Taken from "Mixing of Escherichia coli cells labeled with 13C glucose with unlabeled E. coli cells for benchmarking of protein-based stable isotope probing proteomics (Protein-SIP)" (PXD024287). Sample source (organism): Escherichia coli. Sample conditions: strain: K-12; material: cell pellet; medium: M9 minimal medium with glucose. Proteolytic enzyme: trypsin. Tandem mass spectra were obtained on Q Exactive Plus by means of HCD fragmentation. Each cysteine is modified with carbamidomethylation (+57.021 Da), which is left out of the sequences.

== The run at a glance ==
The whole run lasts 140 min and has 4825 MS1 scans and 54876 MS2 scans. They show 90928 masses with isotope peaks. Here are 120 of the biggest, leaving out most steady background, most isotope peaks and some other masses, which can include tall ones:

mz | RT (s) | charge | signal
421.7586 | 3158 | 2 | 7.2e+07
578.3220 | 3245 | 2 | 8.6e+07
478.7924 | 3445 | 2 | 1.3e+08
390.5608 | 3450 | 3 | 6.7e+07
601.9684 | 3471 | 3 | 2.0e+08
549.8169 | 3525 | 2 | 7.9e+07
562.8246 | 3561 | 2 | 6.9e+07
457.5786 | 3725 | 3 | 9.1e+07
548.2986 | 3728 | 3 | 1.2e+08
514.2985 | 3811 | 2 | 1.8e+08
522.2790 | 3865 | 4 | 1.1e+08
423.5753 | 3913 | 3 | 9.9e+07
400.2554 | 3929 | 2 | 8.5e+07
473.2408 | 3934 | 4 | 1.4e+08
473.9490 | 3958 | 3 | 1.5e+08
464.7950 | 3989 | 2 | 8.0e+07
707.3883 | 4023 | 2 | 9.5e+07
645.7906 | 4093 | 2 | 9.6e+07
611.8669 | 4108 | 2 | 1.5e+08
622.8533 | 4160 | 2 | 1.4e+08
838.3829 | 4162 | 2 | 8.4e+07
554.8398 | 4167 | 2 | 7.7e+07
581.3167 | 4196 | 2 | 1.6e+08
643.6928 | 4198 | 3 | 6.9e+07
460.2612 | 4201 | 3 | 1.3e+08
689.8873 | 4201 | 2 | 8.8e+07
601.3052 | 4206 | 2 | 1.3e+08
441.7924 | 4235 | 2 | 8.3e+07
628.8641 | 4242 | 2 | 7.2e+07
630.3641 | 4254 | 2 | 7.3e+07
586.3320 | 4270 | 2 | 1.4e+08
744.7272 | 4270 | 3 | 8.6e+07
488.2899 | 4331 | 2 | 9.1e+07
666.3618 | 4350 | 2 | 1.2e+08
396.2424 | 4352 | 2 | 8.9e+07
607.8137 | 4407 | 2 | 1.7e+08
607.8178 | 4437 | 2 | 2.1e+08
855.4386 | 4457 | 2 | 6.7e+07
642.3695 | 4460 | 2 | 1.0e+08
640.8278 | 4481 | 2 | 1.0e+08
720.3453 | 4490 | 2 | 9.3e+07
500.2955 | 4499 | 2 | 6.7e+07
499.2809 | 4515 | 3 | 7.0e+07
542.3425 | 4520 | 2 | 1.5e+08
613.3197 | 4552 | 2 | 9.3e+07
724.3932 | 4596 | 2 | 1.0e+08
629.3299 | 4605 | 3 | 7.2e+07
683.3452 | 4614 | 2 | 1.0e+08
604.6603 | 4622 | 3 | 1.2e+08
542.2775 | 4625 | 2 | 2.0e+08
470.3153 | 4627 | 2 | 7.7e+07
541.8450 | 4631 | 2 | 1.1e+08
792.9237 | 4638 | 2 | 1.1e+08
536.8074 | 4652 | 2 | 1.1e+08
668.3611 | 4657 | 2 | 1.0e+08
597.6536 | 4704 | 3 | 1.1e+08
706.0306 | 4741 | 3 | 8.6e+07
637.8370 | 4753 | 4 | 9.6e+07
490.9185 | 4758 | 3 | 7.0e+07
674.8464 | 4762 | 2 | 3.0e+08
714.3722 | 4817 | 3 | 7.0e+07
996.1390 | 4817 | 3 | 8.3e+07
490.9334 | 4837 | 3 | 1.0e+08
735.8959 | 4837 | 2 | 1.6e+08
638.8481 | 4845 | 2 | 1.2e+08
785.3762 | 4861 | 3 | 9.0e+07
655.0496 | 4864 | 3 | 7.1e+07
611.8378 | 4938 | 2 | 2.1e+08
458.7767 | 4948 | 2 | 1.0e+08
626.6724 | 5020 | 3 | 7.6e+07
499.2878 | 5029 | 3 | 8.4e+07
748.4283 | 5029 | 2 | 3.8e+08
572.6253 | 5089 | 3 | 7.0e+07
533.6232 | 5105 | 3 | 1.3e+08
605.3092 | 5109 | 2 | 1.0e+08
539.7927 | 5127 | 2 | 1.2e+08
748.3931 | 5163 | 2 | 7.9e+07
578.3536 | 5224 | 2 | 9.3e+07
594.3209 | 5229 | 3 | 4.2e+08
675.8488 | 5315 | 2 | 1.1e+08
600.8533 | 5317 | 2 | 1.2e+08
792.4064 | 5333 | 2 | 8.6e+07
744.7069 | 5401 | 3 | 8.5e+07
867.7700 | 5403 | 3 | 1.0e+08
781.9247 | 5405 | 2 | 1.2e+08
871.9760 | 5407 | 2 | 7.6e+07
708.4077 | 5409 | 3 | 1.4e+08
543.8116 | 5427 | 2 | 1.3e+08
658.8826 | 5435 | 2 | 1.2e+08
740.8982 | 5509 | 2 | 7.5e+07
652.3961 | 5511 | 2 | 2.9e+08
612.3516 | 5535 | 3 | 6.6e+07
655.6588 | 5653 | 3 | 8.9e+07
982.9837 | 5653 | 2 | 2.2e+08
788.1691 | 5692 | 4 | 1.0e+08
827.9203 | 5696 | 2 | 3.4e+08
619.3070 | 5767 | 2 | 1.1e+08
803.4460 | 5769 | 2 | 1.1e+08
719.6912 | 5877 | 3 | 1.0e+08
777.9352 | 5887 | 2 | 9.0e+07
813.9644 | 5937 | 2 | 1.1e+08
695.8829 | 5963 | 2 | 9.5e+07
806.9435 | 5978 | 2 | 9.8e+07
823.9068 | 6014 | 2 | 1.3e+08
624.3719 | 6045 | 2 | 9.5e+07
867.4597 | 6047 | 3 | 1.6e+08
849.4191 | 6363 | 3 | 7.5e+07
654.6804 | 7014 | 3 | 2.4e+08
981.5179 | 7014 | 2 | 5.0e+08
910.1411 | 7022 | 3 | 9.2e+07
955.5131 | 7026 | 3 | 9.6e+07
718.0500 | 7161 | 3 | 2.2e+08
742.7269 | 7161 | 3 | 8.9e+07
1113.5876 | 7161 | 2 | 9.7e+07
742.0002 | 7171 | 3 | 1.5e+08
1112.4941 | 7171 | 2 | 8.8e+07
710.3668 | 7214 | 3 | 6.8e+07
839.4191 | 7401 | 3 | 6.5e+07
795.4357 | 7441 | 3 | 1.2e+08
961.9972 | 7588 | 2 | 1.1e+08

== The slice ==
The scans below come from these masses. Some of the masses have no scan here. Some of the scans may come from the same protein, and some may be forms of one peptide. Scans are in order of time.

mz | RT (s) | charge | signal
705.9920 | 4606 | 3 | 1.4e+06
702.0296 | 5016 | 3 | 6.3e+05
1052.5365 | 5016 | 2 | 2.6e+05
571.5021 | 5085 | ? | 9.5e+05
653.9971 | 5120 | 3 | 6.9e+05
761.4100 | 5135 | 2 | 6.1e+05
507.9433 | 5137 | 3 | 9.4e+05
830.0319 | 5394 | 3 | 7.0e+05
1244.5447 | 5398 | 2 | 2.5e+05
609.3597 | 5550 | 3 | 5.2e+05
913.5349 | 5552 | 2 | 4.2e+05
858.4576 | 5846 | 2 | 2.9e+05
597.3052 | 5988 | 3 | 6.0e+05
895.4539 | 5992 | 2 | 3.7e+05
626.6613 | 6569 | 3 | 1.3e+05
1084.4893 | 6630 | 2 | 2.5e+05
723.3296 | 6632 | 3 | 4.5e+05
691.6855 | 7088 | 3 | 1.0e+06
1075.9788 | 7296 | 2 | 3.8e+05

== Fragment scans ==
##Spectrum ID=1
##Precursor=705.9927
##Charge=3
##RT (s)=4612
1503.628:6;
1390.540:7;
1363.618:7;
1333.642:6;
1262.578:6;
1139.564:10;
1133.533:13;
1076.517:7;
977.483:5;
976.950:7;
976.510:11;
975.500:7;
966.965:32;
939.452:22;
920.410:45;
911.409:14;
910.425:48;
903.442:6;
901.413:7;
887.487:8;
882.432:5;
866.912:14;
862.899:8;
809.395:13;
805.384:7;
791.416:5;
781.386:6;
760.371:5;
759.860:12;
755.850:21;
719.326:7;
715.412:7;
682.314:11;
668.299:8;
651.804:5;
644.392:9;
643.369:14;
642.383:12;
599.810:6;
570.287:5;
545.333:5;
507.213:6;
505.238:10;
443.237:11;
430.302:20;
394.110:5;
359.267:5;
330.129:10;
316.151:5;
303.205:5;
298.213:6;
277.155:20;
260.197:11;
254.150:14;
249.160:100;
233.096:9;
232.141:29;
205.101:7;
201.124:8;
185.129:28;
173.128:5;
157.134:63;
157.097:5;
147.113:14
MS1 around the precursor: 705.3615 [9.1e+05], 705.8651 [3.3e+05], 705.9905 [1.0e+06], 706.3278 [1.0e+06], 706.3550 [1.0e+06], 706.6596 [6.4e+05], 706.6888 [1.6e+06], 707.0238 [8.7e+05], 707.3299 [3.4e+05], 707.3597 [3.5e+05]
Fragment annotation:
232.141 → y2 +GR
505.238 → y5 +ASD
668.299 → y6 +Y
781.386 → y7 +L
882.432 → y8 +T
939.452 → y9 +G
1076.517 → y10 +H
1133.533 → y11 +G
1262.578 → y12 +E
1363.618 → y13 +T
682.314 → y13²⁺
755.850 → y14²⁺ +F
805.384 → y15²⁺ +V
862.899 → y16²⁺ +D
920.410 → y17²⁺ +D
976.950 → y18²⁺ +I
277.155 → b2 +YI
507.213 → b4 +DD
911.409 → y17-H2O²⁺
249.160 → a2
330.129 → int DDV
Possible peptides:
  YIDDVFTEGHGTLYASDGR - confident, 99%
Source protein: NADPH:quinone oxidoreductase MdaB (mdaB, P0AEY7)

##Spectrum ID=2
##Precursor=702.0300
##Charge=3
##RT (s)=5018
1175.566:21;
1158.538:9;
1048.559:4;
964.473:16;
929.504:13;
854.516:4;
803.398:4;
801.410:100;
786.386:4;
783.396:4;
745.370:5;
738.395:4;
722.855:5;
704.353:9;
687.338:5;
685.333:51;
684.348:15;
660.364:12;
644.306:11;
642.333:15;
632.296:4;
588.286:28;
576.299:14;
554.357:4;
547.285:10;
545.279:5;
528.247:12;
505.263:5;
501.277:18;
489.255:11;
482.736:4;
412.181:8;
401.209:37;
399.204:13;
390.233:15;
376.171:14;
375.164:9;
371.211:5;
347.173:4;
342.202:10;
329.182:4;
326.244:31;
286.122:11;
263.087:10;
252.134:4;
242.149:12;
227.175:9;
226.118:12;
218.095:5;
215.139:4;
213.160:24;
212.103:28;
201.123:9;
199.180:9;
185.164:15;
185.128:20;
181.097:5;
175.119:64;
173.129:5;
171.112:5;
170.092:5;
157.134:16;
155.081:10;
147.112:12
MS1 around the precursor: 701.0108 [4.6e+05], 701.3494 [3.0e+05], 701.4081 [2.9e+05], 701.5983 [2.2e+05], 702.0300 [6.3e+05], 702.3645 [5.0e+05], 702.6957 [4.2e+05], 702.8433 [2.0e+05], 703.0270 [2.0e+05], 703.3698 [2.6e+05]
Fragment annotation:
147.112 → y1 +K
390.233 → y4 +GSV
505.263 → y5 +D
576.299 → y6 +A
704.353 → y7 +Q
801.410 → y8 +P
401.209 → y8²⁺
964.473 → y9 +Y
482.736 → y9²⁺
1175.566 → y11 +PN
588.286 → y11²⁺
722.855 → y14²⁺ +PTA
185.128 → b2 +AL
660.364 → b6
929.504 → b9 +PTA
687.338 → y7-NH3
783.396 → y8-H2O
1158.538 → y11-NH3
157.134 → a2
329.182 → int LSQ
375.164 → int PNY
412.181 → int PQAD
644.306 → int PTAPNY
Possible peptides:
  ALLSQFPTAPNYPQADGSVK - confident, 99%
Source protein: UDP-N-acetylenolpyruvoylglucosamine reductase (murB, Q8X711)

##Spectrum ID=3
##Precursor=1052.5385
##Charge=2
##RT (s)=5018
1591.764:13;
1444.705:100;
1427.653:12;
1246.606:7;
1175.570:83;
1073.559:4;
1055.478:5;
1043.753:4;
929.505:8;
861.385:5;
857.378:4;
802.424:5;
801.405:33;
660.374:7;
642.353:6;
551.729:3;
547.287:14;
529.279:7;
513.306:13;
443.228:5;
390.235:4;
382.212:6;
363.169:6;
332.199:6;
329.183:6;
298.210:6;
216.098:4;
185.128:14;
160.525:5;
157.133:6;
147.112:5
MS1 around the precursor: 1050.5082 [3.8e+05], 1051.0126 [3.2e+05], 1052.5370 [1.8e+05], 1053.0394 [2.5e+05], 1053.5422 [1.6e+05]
The same neutral mass as scan 2, at another charge and at about the same time. The peaks in common include scan 2's b2, b6, b9, y1, y4, y8 and y11.
Fragment annotation:
147.112 → y1 +K
390.235 → y4 +GSV
801.405 → y8
1175.570 → y11 +PNY
1246.606 → y12 +A
1444.705 → y14 +PT
1591.764 → y15 +F
185.128 → b2 +AL
298.210 → b3 +L
513.306 → b5 +SQ
660.374 → b6 +F
929.505 → b9 +PTA
1427.653 → y14-NH3
642.353 → b6-H2O
157.133 → a2
216.098 → int SQ
329.183 → int LSQ
Possible peptides:
  ALLSQFPTAPNYPQADGSVK - probable, 90%
Source protein: UDP-N-acetylenolpyruvoylglucosamine reductase (murB, Q8X711)

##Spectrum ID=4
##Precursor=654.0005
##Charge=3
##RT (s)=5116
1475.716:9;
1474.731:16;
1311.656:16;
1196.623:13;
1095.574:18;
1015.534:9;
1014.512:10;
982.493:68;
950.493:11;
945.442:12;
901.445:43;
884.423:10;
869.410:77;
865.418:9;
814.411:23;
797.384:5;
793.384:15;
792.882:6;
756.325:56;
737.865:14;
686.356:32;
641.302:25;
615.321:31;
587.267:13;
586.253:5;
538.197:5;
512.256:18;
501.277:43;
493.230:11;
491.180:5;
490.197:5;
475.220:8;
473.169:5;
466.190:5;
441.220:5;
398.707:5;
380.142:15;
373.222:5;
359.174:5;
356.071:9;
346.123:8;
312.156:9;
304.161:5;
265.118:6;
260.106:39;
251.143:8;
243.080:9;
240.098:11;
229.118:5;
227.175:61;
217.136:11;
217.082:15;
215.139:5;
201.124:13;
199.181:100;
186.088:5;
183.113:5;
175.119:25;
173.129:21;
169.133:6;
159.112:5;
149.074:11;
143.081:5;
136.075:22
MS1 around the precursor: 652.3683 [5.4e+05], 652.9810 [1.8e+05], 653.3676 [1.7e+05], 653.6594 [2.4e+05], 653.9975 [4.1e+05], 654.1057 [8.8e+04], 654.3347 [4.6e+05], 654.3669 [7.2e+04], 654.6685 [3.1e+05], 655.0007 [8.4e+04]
Fragment annotation:
175.119 → y1 +R
304.161 → y2 +E
441.220 → y3 +H
512.256 → y4 +A
641.302 → y5 +E
756.325 → y6 +D
869.410 → y7 +I
982.493 → y8 +I
1095.574 → y9 +I
1196.623 → y10 +T
1311.656 → y11 +D
1474.731 → y12 +Y
737.865 → y12²⁺
227.175 → b2 +LL
865.418 → b7
792.882 → y13-H2O²⁺
793.384 → y13-NH3²⁺
884.423 → b15-H2O²⁺
199.181 → a2
201.124 → int ID-CO
215.139 → int TI
217.082 → int DT
229.118 → int ID
260.106 → int MQ
380.142 → int YDT
493.230 → int YDTI
538.197 → int MQYD
136.075 → Imm-Y
Possible peptides:
  LLMQYDTIIIDEAHER - confident, 99%
Source protein: ATP-dependent RNA helicase HrpA (hrpA, P43329)

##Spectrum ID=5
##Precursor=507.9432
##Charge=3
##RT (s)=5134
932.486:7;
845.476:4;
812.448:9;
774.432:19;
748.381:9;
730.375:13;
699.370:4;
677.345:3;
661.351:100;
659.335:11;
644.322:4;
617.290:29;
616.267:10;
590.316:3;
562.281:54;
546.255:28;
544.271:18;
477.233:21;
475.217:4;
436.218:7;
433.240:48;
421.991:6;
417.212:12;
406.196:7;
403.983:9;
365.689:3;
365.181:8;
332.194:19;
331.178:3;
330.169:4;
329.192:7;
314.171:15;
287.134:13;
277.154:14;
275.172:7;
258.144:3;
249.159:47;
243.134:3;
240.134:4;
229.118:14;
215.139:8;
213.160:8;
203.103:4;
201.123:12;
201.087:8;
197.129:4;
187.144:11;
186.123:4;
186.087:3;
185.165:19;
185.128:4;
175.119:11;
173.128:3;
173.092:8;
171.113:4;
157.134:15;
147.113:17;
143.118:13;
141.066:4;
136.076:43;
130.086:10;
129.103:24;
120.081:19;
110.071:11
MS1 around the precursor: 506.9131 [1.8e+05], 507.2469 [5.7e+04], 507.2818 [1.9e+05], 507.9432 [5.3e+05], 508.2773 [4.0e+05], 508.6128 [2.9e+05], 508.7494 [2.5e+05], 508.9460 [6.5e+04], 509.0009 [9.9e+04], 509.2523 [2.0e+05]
Fragment annotation:
147.113 → y1 +K
275.172 → y2 +Q
332.194 → y3 +G
433.240 → y4 +T
562.281 → y5 +E
661.351 → y6 +V
331.178 → y6²⁺
774.432 → y7 +I
845.476 → y8 +A
277.154 → b2 +YI
406.196 → b3 +E
477.233 → b4 +A
590.316 → b5 +L
677.345 → b6 +S
748.381 → b7 +A
129.103 → y1-H2O
130.086 → y1-NH3
258.144 → y2-NH3
544.271 → y5-H2O
644.322 → y6-NH3
659.335 → b6-H2O
730.375 → b7-H2O
249.159 → a2
157.134 → int AL-CO
173.092 → int EA-CO
173.128 → int LS-CO
185.128 → int AL
185.165 → int IV-CO
186.087 → int GQ
201.087 → int EA
201.123 → int LS
213.160 → int IV
215.139 → int IE-CO
229.118 → int VE
243.134 → int IE
287.134 → int TGQ
314.171 → int IEA
136.076 → Imm-Y
Possible peptides:
  YIEALSAIVETGQK - confident, 99%
Source protein: Isoaspartyl peptidase (iaaA, P37595)

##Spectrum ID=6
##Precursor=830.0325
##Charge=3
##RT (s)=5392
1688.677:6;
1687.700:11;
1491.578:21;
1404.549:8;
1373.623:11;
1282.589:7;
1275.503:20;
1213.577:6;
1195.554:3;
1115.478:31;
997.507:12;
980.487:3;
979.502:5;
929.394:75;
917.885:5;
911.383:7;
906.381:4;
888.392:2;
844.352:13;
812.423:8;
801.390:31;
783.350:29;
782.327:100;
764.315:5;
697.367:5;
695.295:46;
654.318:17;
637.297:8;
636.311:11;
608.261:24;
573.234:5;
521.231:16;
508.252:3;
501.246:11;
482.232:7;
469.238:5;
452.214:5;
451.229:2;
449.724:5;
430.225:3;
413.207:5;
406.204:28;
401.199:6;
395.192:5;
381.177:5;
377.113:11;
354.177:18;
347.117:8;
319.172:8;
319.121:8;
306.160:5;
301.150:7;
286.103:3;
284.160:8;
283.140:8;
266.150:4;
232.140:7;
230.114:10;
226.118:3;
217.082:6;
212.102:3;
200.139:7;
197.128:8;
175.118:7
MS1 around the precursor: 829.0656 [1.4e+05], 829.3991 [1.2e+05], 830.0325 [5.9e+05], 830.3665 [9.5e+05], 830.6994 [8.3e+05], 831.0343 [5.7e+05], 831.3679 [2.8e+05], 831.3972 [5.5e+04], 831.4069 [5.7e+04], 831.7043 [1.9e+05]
Fragment annotation:
175.118 → y1 +R
232.140 → y2 +G
319.172 → y3 +S
406.204 → y4 +S
521.231 → y5 +D
608.261 → y6 +S
695.295 → y7 +S
782.327 → y8 +S
929.394 → y9 +F
1115.478 → y10 +W
1275.503 → y11 +C
1404.549 → y12 +E
1491.578 → y13 +S
1687.700 → y15 +PV
844.352 → y15²⁺
917.885 → y16²⁺ +F
230.114 → b2 +QT
301.150 → b3 +A
469.238 → b5 +PA
654.318 → b7 +GQ
801.390 → b8 +F
997.507 → b10 +PV
1213.577 → b12 +SE
1373.623 → b13 +C
764.315 → y8-H2O
911.383 → y9-H2O
212.102 → b2-H2O
283.140 → b3-H2O
381.177 → b4-NH3
451.229 → b5-H2O
452.214 → b5-NH3
508.252 → b6-H2O
636.311 → b7-H2O
637.297 → b7-NH3
979.502 → b10-H2O
980.487 → b10-NH3
197.128 → int PV
217.082 → int SE
226.118 → int PAG
266.150 → int PVS-H2O
284.160 → int PVS
319.121 → int CW-CO
347.117 → int CW
354.177 → int PAGQ
377.113 → int SEC
501.246 → int PAGQF
573.234 → int PVSEC
Possible peptides:
  QTAPAGQFPVSECWFSSSDSSGR - confident, 99%
Source protein: Protein TraP (traP, P41068)

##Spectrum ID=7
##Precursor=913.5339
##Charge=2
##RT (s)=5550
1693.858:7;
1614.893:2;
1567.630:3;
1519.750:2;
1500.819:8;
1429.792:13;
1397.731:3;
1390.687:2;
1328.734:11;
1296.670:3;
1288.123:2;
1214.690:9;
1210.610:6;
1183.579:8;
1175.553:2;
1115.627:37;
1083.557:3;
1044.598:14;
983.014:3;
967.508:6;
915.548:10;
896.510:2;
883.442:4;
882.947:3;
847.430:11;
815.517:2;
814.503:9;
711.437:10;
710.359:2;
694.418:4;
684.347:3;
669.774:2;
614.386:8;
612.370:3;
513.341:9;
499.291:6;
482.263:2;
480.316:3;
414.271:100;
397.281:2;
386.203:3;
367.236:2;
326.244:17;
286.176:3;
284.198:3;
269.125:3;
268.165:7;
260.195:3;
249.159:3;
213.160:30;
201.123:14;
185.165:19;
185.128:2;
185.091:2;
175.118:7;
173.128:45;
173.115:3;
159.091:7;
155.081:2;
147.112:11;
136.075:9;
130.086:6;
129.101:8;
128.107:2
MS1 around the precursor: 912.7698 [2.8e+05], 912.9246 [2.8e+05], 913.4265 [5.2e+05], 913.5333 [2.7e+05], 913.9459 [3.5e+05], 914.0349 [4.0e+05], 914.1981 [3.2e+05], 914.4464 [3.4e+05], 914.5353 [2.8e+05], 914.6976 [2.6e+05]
Fragment annotation:
147.112 → y1 +K
260.195 → y2 +I
414.271 → y4 +PG
513.341 → y5 +V
614.386 → y6 +T
814.503 → y8 +SL
915.548 → y9 +T
1044.598 → y10 +E
1115.627 → y11 +A
1214.690 → y12 +V
1328.734 → y13 +N
1429.792 → y14 +T
1500.819 → y15 +A
213.160 → b2 +IV
326.244 → b3 +L
397.281 → b4 +A
612.370 → b6 +TN
711.437 → b7 +V
129.101 → y1-H2O
130.086 → y1-NH3
480.316 → b5-H2O
694.418 → b7-NH3
185.165 → a2
155.081 → int PG
173.128 → int SL-CO
185.128 → int LA
201.123 → int SL
268.165 → int PGI
284.198 → int VLA
286.176 → int LAT
367.236 → int VPGI
386.203 → int ATNV
Possible peptides:
  IVLATNVAETSLTVPGIK - confident, 99%
Source protein: ATP-dependent RNA helicase HrpA (hrpA, P43329)

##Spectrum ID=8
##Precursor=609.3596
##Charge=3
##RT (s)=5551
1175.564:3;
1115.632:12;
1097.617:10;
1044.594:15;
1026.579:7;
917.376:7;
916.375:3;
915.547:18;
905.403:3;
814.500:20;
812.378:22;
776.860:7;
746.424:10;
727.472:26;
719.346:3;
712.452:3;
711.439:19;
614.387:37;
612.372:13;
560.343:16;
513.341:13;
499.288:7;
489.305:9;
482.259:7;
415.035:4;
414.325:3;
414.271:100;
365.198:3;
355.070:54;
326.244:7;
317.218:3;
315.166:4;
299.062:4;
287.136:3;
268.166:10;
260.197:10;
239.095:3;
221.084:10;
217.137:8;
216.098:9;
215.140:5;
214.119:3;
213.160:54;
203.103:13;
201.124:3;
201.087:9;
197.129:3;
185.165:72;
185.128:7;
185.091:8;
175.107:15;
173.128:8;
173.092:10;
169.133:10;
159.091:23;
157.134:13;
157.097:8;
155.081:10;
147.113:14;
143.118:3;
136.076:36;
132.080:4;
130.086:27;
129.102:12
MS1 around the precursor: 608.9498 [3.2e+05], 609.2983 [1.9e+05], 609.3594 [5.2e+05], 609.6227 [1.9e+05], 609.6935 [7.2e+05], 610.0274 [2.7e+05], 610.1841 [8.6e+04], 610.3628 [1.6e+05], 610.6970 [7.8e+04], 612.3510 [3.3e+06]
Same neutral mass as scan 7, in a different charge state and at about the same time. Recurring here: that scan's y2, y4, y5, y6, y8, y9, y10 and y11.
Fragment annotation:
147.113 → y1 +K
260.197 → y2 +I
317.218 → y3 +G
414.271 → y4 +P
513.341 → y5 +V
614.387 → y6 +T
727.472 → y7 +L
814.500 → y8 +S
915.547 → y9 +T
1044.594 → y10 +E
1115.632 → y11 +A
213.160 → b2 +IV
326.244 → b3 +L
612.372 → b6 +ATN
711.439 → b7 +V
129.102 → y1-H2O
130.086 → y1-NH3
1026.579 → y10-H2O
1097.617 → y11-H2O
185.165 → a2
155.081 → int PG
157.134 → int LA-CO
169.133 → int VP-CO
173.092 → int AT
173.128 → int SL-CO
185.128 → int LA
197.129 → int VP
201.087 → int AE
201.124 → int SL
214.119 → int NV
215.140 → int LT
216.098 → int TN
268.166 → int PGI
287.136 → int ATN
315.166 → int TNV
Possible peptides:
  IVLATNVAETSLTVPGIK - confident, 99%
Source protein: ATP-dependent RNA helicase HrpA (hrpA, P43329)

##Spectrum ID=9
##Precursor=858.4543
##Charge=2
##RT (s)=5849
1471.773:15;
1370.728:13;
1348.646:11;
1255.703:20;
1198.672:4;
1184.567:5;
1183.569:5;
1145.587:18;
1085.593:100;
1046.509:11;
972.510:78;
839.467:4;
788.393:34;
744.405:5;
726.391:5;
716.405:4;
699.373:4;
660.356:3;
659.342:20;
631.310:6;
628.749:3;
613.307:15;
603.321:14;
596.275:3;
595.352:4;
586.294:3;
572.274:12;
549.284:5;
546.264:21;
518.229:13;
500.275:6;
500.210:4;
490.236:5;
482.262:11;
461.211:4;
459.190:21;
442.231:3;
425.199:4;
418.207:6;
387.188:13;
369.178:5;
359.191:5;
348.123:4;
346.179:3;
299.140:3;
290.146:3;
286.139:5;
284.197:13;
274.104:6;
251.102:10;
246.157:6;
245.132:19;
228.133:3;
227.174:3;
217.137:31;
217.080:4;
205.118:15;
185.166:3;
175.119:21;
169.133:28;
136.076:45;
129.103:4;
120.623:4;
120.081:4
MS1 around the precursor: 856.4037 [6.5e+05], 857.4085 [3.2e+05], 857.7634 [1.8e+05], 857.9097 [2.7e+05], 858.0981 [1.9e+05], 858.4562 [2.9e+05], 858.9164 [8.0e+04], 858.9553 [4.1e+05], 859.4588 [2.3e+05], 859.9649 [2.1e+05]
Fragment annotation:
175.119 → y1 +R
290.146 → y2 +D
418.207 → y3 +Q
546.264 → y4 +Q
659.342 → y5 +I
788.393 → y6 +E
972.510 → y8 +LA
1085.593 → y9 +L
1198.672 → y10 +I
1255.703 → y11 +G
1370.728 → y12 +D
1471.773 → y13 +T
245.132 → b2 +LM
346.179 → b3 +T
461.211 → b4 +D
518.229 → b5 +G
631.310 → b6 +I
744.405 → b7 +L
500.210 → b5-H2O
613.307 → b6-H2O
726.391 → b7-H2O
839.467 → b8-H2O
217.137 → a2
490.236 → a5
603.321 → a6
716.405 → a7
217.080 → int TD
227.174 → int IL
274.104 → int TDG
284.197 → int GIL
286.139 → int DGI
348.123 → int MTD
387.188 → int TDGI
442.231 → int AEIQ
Possible peptides:
  LMTDGILLAEIQQDR - confident, 99%
Source protein: ATP-dependent RNA helicase HrpA (hrpA, P43329)

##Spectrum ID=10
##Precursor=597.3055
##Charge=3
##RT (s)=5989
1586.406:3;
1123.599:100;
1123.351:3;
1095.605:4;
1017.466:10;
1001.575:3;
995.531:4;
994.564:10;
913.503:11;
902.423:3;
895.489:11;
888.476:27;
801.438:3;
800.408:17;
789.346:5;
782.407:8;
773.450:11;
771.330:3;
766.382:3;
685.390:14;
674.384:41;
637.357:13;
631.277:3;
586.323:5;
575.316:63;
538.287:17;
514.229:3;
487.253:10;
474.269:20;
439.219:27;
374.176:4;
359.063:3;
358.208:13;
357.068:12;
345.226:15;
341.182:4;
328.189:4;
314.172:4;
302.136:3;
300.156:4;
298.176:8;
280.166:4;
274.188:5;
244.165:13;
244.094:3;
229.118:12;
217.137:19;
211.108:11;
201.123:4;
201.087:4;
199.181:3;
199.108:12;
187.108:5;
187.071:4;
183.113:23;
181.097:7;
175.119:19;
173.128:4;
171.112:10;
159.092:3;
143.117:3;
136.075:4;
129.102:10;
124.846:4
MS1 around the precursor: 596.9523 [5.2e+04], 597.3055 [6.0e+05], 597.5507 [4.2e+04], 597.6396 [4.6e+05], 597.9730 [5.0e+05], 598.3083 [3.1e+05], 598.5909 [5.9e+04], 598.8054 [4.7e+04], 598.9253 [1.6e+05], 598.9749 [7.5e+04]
Fragment annotation:
175.119 → y1 +R
274.188 → y2 +V
345.226 → y3 +A
474.269 → y4 +E
575.316 → y5 +T
674.384 → y6 +V
773.450 → y7 +V
888.476 → y8 +D
374.176 → b3 +MLE
631.277 → b6 +AGE
789.346 → b8 +SA
902.423 → b9 +L
1017.466 → b10 +D
771.330 → b8-H2O
217.137 → a2
300.156 → int ALD
302.136 → int TEA
314.172 → int LEA
328.189 → int LDV
Possible peptides:
  MLEAGESALDVVTEAVR - confident, 99%
Source protein: Isoaspartyl peptidase (iaaA, P37595)

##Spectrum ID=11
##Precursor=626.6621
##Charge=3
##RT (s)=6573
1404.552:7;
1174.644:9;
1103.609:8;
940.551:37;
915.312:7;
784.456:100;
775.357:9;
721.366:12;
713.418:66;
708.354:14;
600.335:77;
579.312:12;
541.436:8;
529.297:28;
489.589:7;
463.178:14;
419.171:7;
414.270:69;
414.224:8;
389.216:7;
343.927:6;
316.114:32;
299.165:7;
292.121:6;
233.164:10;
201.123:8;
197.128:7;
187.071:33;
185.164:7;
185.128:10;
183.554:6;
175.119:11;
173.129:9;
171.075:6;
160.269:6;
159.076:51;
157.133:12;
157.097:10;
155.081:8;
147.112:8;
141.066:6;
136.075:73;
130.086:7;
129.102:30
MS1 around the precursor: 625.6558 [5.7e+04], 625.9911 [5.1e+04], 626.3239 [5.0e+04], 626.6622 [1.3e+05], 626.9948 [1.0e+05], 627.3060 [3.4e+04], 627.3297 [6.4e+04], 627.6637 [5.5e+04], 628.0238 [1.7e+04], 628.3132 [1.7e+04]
Fragment annotation: nothing assigned
Possible peptides: unassigned

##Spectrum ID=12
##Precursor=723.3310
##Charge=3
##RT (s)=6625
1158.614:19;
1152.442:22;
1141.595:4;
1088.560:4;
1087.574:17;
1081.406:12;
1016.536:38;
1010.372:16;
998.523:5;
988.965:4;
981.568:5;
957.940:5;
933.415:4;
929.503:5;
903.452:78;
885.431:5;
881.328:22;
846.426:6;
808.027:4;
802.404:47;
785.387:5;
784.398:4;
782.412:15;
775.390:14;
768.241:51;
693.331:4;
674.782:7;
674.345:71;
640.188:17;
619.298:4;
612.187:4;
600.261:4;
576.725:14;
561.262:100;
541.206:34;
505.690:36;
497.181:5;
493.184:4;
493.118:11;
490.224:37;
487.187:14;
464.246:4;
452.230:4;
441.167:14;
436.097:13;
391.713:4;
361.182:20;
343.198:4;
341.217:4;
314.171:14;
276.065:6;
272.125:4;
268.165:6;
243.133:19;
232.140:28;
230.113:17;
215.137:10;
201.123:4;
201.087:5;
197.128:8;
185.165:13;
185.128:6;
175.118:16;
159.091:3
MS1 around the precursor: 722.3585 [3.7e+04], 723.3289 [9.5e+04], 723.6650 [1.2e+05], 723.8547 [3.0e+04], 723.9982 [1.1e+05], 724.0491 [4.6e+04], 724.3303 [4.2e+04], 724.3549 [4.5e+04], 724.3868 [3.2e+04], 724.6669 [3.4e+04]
Fragment annotation:
175.118 → y1 +R
232.140 → y2 +G
361.182 → y3 +E
490.224 → y4 +E
561.262 → y5 +A
674.345 → y6 +I
802.404 → y7 +Q
903.452 → y8 +T
452.230 → y8²⁺
1016.536 → y9 +L
1087.574 → y10 +A
1158.614 → y11 +A
276.065 → b2 +CD
436.097 → b3 +C
493.118 → b4 +G
640.188 → b5 +F
768.241 → b6 +Q
881.328 → b7 +L
1010.372 → b8 +E
1081.406 → b9 +A
1152.442 → b10 +A
784.398 → y7-H2O
998.523 → y9-H2O
612.187 → a5
185.128 → int AL
197.128 → int LT-H2O
201.087 → int EA
215.137 → int LT
230.113 → int TQ
243.133 → int LE
272.125 → int EAA
314.171 → int LEA
343.198 → int LTQ
493.184 → int CGFQ
Possible peptides:
  CDCGFQLEAALTQIAEEGR - confident, 99%
Source protein: GTP cyclohydrolase-2 (ribA, P0A7I8)

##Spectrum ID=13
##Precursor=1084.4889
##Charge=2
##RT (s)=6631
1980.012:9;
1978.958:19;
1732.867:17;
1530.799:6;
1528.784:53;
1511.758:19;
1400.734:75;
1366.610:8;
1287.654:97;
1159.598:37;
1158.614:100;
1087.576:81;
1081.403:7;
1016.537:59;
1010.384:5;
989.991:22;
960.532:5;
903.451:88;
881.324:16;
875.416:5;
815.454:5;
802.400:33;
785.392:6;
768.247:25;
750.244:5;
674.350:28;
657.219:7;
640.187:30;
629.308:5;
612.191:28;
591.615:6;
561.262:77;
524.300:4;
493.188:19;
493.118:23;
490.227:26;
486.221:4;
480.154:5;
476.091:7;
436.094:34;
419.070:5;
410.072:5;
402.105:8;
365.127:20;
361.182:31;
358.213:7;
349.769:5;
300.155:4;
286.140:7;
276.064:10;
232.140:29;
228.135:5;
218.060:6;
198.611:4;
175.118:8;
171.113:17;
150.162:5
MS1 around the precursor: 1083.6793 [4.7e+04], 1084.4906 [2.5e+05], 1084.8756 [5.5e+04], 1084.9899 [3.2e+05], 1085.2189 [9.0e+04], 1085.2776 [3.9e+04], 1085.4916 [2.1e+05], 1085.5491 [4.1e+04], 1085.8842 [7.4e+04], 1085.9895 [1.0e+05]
The same neutral mass as scan 12, in a different charge state and at about the same time. Shared peaks include scan 12's y4, y5, y6, y7, y8, y9, y10 and y11.
Fragment annotation:
175.118 → y1 +R
232.140 → y2 +G
361.182 → y3 +E
490.227 → y4 +E
561.262 → y5 +A
674.350 → y6 +I
802.400 → y7 +Q
903.451 → y8 +T
1016.537 → y9 +L
1087.576 → y10 +A
1158.614 → y11 +A
1287.654 → y12 +E
1400.734 → y13 +L
1528.784 → y14 +Q
1732.867 → y16 +GF
276.064 → b2 +CD
436.094 → b3 +C
493.118 → b4 +G
640.187 → b5 +F
768.247 → b6 +Q
881.324 → b7 +L
1010.384 → b8 +E
1081.403 → b9 +A
785.392 → y7-NH3
1511.758 → y14-NH3
750.244 → b6-H2O
612.191 → a5
218.060 → int CG
365.127 → int CGF
480.154 → int DCGF
493.188 → int CGFQ
Possible peptides:
  CDCGFQLEAALTQIAEEGR - confident, 99%
Source protein: GTP cyclohydrolase-2 (ribA, P0A7I8)

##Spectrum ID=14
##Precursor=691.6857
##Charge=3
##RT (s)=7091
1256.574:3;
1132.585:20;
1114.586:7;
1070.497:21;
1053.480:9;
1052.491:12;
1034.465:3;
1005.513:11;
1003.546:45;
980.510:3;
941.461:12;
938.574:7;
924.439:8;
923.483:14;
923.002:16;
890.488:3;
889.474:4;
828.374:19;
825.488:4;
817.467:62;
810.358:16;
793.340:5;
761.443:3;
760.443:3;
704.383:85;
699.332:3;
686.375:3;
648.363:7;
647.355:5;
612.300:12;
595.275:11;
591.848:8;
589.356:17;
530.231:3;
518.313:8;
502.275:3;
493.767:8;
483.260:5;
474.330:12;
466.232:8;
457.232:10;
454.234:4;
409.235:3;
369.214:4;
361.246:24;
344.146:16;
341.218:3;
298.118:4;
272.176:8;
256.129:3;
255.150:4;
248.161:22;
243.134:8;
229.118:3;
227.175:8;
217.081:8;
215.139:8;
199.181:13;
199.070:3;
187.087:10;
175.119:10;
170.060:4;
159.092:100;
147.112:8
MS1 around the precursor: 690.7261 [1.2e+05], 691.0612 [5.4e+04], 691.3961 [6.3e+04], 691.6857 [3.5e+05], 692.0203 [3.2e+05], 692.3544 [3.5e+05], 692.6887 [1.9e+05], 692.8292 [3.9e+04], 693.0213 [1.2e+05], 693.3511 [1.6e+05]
Fragment annotation:
147.112 → y1 +K
248.161 → y2 +T
361.246 → y3 +L
474.330 → y4 +I
589.356 → y5 +D
704.383 → y6 +D
817.467 → y7 +L
409.235 → y7²⁺
1003.546 → y8 +W
502.275 → y8²⁺
1132.585 → y9 +E
256.129 → b3 +TGP
369.214 → b4 +L
483.260 → b5 +N
612.300 → b6 +E
699.332 → b7 +S
828.374 → b8 +E
941.461 → b9 +L
1070.497 → b10 +E
1256.574 → b11 +W
686.375 → y6-H2O
493.767 → y8-NH3²⁺
1114.586 → y9-H2O
466.232 → b5-NH3
595.275 → b6-NH3
810.358 → b8-H2O
924.439 → b9-NH3
1052.491 → b10-H2O
1053.480 → b10-NH3
341.218 → a4
199.070 → int ES-H2O
215.139 → int LT
217.081 → int ES
229.118 → int LD
243.134 → int EL
344.146 → int LDD
454.234 → int PLNE
457.232 → int LDDI
159.092 → Imm-W
Possible peptides:
  TGPLNESELEWLDDILTK - confident, 99%
Source protein: Uncharacterized protein YecA (yecA, P0AD05)
Further peaks fit a co-eluting peptide: LLALREELKDELEIVMR (3+), giving y1 175.119, b2 227.175, y4 518.313, y5 647.355, y6 760.443, b7 825.488, b8 938.574

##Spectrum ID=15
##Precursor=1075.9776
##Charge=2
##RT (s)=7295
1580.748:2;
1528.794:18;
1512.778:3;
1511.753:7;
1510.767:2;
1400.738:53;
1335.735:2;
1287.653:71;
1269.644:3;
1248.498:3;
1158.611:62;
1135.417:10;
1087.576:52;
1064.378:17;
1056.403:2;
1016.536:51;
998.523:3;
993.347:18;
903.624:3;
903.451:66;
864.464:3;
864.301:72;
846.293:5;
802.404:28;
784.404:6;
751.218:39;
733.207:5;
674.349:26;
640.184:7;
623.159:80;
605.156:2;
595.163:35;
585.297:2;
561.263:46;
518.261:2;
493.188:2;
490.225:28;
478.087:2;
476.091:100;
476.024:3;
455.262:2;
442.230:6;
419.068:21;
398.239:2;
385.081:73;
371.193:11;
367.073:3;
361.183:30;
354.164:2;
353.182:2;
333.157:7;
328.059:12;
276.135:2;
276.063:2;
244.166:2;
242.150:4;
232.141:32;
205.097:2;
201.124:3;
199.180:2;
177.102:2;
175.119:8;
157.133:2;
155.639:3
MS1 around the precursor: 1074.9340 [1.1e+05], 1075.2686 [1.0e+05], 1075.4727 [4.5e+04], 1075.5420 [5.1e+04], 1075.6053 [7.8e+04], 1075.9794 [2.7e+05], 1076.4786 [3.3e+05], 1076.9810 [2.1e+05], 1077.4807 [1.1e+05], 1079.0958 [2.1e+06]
Fragment annotation: nothing assigned
Possible peptides: no reliable match

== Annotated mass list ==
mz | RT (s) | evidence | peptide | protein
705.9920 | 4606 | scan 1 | YIDDVFTEGHGTLYASDGR | mdaB
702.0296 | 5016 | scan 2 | ALLSQFPTAPNYPQADGSVK | murB
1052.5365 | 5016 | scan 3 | ALLSQFPTAPNYPQADGSVK | murB
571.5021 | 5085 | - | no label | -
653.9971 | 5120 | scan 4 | LLMQYDTIIIDEAHER | hrpA
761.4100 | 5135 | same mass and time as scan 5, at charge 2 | YIEALSAIVETGQK | iaaA
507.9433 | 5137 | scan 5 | YIEALSAIVETGQK | iaaA
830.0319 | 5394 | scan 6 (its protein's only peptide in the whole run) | QTAPAGQFPVSECWFSSSDSSGR | traP (rests on one peptide)
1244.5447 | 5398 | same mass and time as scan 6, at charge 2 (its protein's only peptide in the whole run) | QTAPAGQFPVSECWFSSSDSSGR | traP (rests on one peptide)
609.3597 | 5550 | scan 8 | IVLATNVAETSLTVPGIK | hrpA
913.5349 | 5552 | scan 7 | IVLATNVAETSLTVPGIK | hrpA
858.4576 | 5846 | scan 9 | LMTDGILLAEIQQDR | hrpA
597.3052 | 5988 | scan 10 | MLEAGESALDVVTEAVR | iaaA
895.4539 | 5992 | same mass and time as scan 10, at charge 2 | MLEAGESALDVVTEAVR | iaaA
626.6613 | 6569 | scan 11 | no label | -
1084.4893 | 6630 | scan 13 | CDCGFQLEAALTQIAEEGR | ribA
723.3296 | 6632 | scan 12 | CDCGFQLEAALTQIAEEGR | ribA
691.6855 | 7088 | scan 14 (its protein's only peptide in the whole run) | TGPLNESELEWLDDILTK | yecA (rests on one peptide)
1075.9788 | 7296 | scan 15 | no label | -

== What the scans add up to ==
- Scans 4, 7, 8 and 9: 3 peptides of ATP-dependent RNA helicase HrpA (hrpA, P43329). These scans cover residues 172-202 and 344-361 of its 1300 residues.
- Scans 5 and 10: 2 peptides of Isoaspartyl peptidase (iaaA, P37595). These scans cover residues 28-58 of its 321 residues.